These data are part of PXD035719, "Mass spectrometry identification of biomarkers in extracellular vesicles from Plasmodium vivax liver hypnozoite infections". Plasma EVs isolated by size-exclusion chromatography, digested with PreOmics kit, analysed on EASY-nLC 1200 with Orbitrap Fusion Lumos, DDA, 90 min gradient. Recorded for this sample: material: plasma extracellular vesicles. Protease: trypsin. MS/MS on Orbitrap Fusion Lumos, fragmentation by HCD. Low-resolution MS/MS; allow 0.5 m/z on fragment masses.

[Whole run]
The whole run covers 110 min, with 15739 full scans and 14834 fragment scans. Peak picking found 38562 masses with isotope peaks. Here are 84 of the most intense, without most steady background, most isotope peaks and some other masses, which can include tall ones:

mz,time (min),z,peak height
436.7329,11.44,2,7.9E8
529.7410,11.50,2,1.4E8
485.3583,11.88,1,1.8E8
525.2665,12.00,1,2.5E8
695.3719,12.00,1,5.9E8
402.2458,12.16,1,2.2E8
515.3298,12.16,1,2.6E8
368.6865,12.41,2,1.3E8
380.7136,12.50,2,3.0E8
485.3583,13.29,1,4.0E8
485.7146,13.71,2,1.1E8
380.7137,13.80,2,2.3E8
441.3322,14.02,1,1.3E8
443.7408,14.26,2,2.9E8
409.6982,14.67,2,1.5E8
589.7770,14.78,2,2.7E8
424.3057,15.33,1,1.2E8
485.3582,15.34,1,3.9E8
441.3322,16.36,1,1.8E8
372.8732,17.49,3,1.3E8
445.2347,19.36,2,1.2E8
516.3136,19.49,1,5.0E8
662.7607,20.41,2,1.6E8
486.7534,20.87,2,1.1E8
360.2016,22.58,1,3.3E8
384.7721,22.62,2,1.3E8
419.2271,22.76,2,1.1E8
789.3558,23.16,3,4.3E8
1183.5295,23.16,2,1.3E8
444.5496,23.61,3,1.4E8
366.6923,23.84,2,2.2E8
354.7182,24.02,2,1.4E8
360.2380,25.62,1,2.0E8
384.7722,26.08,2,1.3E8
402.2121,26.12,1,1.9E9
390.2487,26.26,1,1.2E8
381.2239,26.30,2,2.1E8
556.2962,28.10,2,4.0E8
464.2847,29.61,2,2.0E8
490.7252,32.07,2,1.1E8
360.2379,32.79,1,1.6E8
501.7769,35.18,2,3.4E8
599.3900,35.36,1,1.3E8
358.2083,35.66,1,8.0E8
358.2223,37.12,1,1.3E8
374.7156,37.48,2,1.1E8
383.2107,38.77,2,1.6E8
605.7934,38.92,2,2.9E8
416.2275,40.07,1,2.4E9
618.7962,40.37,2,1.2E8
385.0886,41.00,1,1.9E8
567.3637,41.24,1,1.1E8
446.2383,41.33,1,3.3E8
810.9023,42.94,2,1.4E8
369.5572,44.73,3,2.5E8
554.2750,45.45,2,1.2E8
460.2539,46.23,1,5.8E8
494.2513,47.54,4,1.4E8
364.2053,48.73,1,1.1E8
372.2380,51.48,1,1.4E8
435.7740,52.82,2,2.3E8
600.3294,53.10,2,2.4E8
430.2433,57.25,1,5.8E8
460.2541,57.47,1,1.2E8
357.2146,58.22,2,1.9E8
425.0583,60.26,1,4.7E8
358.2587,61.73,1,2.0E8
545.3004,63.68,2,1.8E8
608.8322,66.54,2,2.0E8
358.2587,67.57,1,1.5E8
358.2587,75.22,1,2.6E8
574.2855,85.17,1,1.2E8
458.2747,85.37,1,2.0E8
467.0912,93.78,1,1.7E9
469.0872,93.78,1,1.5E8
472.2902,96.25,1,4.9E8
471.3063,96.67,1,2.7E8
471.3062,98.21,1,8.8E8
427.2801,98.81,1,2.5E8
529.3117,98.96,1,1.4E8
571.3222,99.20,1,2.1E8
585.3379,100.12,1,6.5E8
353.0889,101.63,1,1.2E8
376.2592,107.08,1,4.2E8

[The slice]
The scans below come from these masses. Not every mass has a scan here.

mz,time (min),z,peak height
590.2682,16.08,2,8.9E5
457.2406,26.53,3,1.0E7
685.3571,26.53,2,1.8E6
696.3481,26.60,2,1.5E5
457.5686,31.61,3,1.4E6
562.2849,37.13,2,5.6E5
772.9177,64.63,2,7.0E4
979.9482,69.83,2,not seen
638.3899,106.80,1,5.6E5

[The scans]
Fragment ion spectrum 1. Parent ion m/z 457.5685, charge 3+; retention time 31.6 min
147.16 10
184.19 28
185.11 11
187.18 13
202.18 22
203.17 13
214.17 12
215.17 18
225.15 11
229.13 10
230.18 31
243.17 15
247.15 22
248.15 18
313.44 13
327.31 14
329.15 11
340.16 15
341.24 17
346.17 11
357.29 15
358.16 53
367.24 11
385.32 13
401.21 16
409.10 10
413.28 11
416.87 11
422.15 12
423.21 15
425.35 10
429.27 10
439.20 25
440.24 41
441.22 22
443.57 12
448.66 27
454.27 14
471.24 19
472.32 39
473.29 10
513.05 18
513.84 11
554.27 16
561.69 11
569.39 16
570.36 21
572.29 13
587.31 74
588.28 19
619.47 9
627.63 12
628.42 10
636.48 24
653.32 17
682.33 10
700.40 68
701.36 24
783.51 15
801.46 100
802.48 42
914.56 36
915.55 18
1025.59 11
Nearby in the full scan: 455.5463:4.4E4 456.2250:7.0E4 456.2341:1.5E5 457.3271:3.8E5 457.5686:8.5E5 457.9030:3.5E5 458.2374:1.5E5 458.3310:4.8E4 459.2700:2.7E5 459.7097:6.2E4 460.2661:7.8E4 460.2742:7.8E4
Likeliest peptide: VN(deam)NQLTLDSHTK
Assignment confidence: moderate, 70%
Other possibilities: VNN(deam)QLTLDSHTK - very weak, 25%
The peaks do not settle the modification site.
Annotation under the best match: 147.16 (y1 +K) | 385.32 (y3 +HT) | 472.32 (y4 +S) | 587.31 (y5 +D) | 700.40 (y6 +L) | 801.46 (y7 +T) | 401.21 (y7++) | 914.56 (y8 +L) | 636.48 (y11++ +N(deam)NQ) | 215.17 (b2 +VN(deam)) | 329.15 (b3 +N) | 570.36 (b5 +QL) | 230.18 (y2-H2O) | 367.24 (y3-H2O) | 454.27 (y4-H2O) | 1025.59 (y9-NH3) | 439.20 (b4-H2O) | 440.24 (b4-NH3) | 653.32 (b6-H2O) | 187.18 (a2) | 429.27 (a4) | 473.29 (y4 isotope) | 588.28 (y5 isotope) | 701.36 (y6 isotope) | 802.48 (y7 isotope) | 915.55 (y8 isotope)

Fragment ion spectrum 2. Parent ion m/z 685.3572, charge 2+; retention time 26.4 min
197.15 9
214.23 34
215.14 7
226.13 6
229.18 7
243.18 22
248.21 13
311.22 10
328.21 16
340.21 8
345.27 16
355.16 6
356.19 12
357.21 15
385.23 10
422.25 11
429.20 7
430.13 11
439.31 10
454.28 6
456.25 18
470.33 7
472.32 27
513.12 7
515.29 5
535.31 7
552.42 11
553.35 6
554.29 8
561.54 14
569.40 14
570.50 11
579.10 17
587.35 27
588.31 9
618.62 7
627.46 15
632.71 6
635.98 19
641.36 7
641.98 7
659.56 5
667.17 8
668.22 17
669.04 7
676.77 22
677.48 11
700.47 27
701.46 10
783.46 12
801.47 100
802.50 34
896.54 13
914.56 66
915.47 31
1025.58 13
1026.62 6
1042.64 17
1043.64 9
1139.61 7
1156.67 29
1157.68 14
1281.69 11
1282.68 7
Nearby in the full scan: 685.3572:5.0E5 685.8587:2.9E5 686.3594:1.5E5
Likeliest peptide: VNNQLTLDSHTK
Assignment confidence: very strong, 99%
Other possibilities: -
Annotation: 248.21 (y2 +TK) | 385.23 (y3 +H) | 472.32 (y4 +S) | 587.35 (y5 +D) | 700.47 (y6 +L) | 801.47 (y7 +T) | 914.56 (y8 +L) | 1042.64 (y9 +Q) | 1156.67 (y10 +N) | 579.10 (y10++) | 635.98 (y11++ +N) | 214.23 (b2 +VN) | 328.21 (b3 +N) | 456.25 (b4 +Q) | 569.40 (b5 +L) | 783.46 (b7 +TL) | 454.28 (y4-H2O) | 896.54 (y8-H2O) | 1025.58 (y9-NH3) | 1139.61 (y10-NH3) | 197.15 (b2-NH3) | 311.22 (b3-NH3) | 439.31 (b4-NH3) | 552.42 (b5-NH3) | 588.31 (y5 isotope) | 701.46 (y6 isotope) | 802.50 (y7 isotope) | 915.47 (y8 isotope) | 1026.62 (y9-NH3 isotope) | 1043.64 (y9 isotope) | 1157.68 (y10 isotope)

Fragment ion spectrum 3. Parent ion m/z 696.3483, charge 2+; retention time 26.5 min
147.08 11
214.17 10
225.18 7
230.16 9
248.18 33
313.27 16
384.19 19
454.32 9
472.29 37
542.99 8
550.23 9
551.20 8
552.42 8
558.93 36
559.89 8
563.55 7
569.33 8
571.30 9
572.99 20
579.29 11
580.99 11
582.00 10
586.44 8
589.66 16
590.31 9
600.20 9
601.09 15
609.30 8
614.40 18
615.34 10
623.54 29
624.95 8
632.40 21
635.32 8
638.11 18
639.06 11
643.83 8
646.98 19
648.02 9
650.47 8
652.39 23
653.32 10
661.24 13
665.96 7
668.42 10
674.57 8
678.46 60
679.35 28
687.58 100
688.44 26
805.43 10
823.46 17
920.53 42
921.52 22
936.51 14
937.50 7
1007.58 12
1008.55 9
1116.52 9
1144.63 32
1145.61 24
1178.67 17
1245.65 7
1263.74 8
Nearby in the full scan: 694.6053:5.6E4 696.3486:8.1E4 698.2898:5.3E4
Compared with scan 2, the neutral mass is about 21.98 Da heavier. The peaks in common include scan 2's b2, b5, y2 and y4. Moved by the same mass, divided by the ion's charge: that scan's y5 to 609.30, y7 to 823.46, y8 to 936.51, y10 to 1178.67, y11++ to 646.98.
Likeliest peptide: VNNQLTLDSHTK + a sodium ion in place of a proton (+21.982 Da) (site open)
Assignment confidence: strong, 90%
Other possibilities: -
Annotation: 147.08 (y1 +K) | 248.18 (y2 +T) | 472.29 (y4 +SH) | 609.30 (y5 +D(na)) | 823.46 (y7 +TL) | 936.51 (y8 +L) | 1178.67 (y10 +NQ) | 646.98 (y11++ +N) | 214.17 (b2 +VN) | 569.33 (b5 +NQL) | 920.53 (b8 +TLD(na)) | 1007.58 (b9 +S) | 1144.63 (b10 +H) | 572.99 (b10++) | 1245.65 (b11 +T) | 623.54 (b11++) | 230.16 (y2-H2O) | 454.32 (y4-H2O) | 805.43 (y7-H2O) | 580.99 (y10-H2O++) | 652.39 (b6-H2O) | 687.58 (precursor-H2O++) | 653.32 (b6-H2O isotope) | 921.52 (b8 isotope) | 937.50 (y8 isotope) | 1008.55 (b9 isotope) | 1145.61 (b10 isotope)

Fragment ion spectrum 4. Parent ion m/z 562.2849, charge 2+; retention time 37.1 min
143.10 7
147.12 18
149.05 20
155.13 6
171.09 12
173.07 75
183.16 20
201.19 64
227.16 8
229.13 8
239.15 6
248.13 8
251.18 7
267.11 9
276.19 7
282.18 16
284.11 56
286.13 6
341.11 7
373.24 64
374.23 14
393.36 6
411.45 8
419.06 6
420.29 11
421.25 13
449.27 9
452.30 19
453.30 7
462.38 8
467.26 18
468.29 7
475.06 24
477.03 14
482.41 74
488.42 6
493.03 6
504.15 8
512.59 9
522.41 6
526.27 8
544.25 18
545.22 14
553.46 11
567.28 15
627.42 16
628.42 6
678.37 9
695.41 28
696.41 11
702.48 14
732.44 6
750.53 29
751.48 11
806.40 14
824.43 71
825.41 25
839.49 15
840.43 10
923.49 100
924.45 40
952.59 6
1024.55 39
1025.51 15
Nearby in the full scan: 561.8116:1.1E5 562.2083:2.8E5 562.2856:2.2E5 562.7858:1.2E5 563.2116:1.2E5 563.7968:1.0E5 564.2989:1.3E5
Likeliest peptide: VTVEQDGFTK
Assignment confidence: very strong, 99%
Other possibilities: -
Annotation: 147.12 (y1 +K) | 248.13 (y2 +T) | 452.30 (y4 +GF) | 567.28 (y5 +D) | 284.11 (y5++) | 695.41 (y6 +Q) | 824.43 (y7 +E) | 923.49 (y8 +V) | 462.38 (y8++) | 1024.55 (y9 +T) | 201.19 (b2 +VT) | 678.37 (y6-NH3) | 806.40 (y7-H2O) | 183.16 (b2-H2O) | 282.18 (b3-H2O) | 173.07 (a2) | 553.46 (precursor-H2O++) | 453.30 (y4 isotope) | 696.41 (y6 isotope) | 825.41 (y7 isotope) | 924.45 (y8 isotope) | 1025.51 (y9 isotope)

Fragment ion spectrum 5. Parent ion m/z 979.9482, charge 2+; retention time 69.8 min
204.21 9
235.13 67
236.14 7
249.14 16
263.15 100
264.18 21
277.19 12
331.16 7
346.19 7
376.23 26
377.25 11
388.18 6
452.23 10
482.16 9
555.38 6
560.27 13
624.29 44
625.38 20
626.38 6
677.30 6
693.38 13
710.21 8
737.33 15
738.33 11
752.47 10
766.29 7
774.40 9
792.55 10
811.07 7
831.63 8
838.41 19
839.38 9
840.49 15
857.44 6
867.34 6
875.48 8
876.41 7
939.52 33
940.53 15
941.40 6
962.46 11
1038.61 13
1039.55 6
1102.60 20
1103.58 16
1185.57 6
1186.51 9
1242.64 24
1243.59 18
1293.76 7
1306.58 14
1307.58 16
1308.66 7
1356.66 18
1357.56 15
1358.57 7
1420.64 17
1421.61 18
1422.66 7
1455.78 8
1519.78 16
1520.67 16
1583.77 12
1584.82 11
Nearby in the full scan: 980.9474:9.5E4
Likeliest peptide: VYIYNGM(ox)YTTLGDM(ox)TGK
Assignment confidence: very strong, 99%
Other possibilities: -
Annotation: 204.21 (y2 +GK) | 452.23 (y4 +M(ox)T) | 624.29 (y6 +GD) | 737.33 (y7 +L) | 838.41 (y8 +T) | 939.52 (y9 +T) | 1102.60 (y10 +Y) | 1306.58 (y12 +GM(ox)) | 1420.64 (y13 +N) | 1583.77 (y14 +Y) | 792.55 (y14++) | 263.15 (b2 +VY) | 376.23 (b3 +I) | 857.44 (b7) | 693.38 (b6-NH3) | 235.13 (a2) | 940.53 (y9 isotope) | 1103.58 (y10 isotope) | 1421.61 (y13 isotope) | 1584.82 (y14 isotope)

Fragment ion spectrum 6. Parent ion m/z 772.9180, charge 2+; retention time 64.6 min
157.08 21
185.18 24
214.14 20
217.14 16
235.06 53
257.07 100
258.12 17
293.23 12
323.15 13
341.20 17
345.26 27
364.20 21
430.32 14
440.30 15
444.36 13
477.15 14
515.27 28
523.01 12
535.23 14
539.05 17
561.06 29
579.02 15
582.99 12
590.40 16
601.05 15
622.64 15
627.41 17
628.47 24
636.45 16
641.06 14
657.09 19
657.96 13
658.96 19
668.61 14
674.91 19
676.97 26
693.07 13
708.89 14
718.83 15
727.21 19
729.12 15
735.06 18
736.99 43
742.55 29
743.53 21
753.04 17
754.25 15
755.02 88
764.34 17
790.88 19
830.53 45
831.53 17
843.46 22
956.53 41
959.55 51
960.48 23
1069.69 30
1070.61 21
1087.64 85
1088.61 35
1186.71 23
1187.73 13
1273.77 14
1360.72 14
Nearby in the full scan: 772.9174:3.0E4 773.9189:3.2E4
Likeliest peptide: ALSSVQESDIAVVAR
Assignment confidence: very strong, 99%
Other possibilities: -
Annotation: 345.26 (y3 +VAR) | 444.36 (y4 +V) | 515.27 (y5 +A) | 628.47 (y6 +I) | 743.53 (y7 +D) | 830.53 (y8 +S) | 959.55 (y9 +E) | 1087.64 (y10 +Q) | 1186.71 (y11 +V) | 1273.77 (y12 +S) | 1360.72 (y13 +S) | 185.18 (b2 +AL) | 341.20 (b4-H2O) | 440.30 (b5-H2O) | 430.32 (a5) | 157.08 (y1-H2O or a2) | 831.53 (y8 isotope) | 960.48 (y9 isotope) | 1088.61 (y10 isotope) | 1187.73 (y11 isotope)

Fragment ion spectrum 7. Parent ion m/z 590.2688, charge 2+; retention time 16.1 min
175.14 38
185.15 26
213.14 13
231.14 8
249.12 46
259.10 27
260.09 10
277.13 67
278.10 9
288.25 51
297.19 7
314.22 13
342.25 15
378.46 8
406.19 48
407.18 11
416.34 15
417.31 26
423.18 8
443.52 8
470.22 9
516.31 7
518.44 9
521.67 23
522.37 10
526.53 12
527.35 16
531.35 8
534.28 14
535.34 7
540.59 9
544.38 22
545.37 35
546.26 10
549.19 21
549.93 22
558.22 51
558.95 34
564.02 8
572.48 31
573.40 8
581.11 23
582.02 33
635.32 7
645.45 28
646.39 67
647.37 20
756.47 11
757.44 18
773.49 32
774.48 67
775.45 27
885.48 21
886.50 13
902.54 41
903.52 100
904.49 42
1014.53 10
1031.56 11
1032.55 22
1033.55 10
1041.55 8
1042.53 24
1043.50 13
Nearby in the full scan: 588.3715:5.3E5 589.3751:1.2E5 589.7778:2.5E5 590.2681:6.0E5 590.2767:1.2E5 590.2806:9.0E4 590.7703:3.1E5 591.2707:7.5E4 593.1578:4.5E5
Likeliest peptide: M(ox)EEQTQQ(deam)IR
Assignment confidence: weak, 55%
Other possibilities: M(ox)EEQTQ(deam)QIR - weak, 40%
The peaks do not settle the modification site.
Annotation under the best match: 175.14 (y1 +R) | 288.25 (y2 +I) | 417.31 (y3 +Q(deam)) | 545.37 (y4 +Q) | 646.39 (y5 +T) | 774.48 (y6 +Q) | 903.52 (y7 +E) | 1032.55 (y8 +E) | 277.13 (b2 +M(ox)E) | 406.19 (b3 +E) | 534.28 (b4 +Q) | 635.32 (b5 +T) | 527.35 (y4-H2O) | 756.47 (y6-H2O) | 757.44 (y6-NH3) | 885.48 (y7-H2O) | 1014.53 (y8-H2O) | 259.10 (b2-H2O) | 516.31 (b4-H2O) | 249.12 (a2) | 407.18 (b3 isotope) | 546.26 (y4 isotope) | 647.37 (y5 isotope) | 775.45 (y6 isotope) | 904.49 (y7 isotope) | 1033.55 (y8 isotope)

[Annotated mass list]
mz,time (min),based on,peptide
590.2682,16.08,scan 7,M(ox)EEQTQQ(deam)IR (site uncertain)
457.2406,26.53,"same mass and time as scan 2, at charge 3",VNNQLTLDSHTK
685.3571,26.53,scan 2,VNNQLTLDSHTK
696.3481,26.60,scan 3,"VNNQLTLDSHTK and a sodium ion in place of a proton (+21.982 Da), position not fixed by the fragments"
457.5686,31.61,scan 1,VN(deam)NQLTLDSHTK (site uncertain)
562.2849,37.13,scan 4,VTVEQDGFTK
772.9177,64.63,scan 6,ALSSVQESDIAVVAR
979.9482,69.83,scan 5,VYIYNGM(ox)YTTLGDM(ox)TGK
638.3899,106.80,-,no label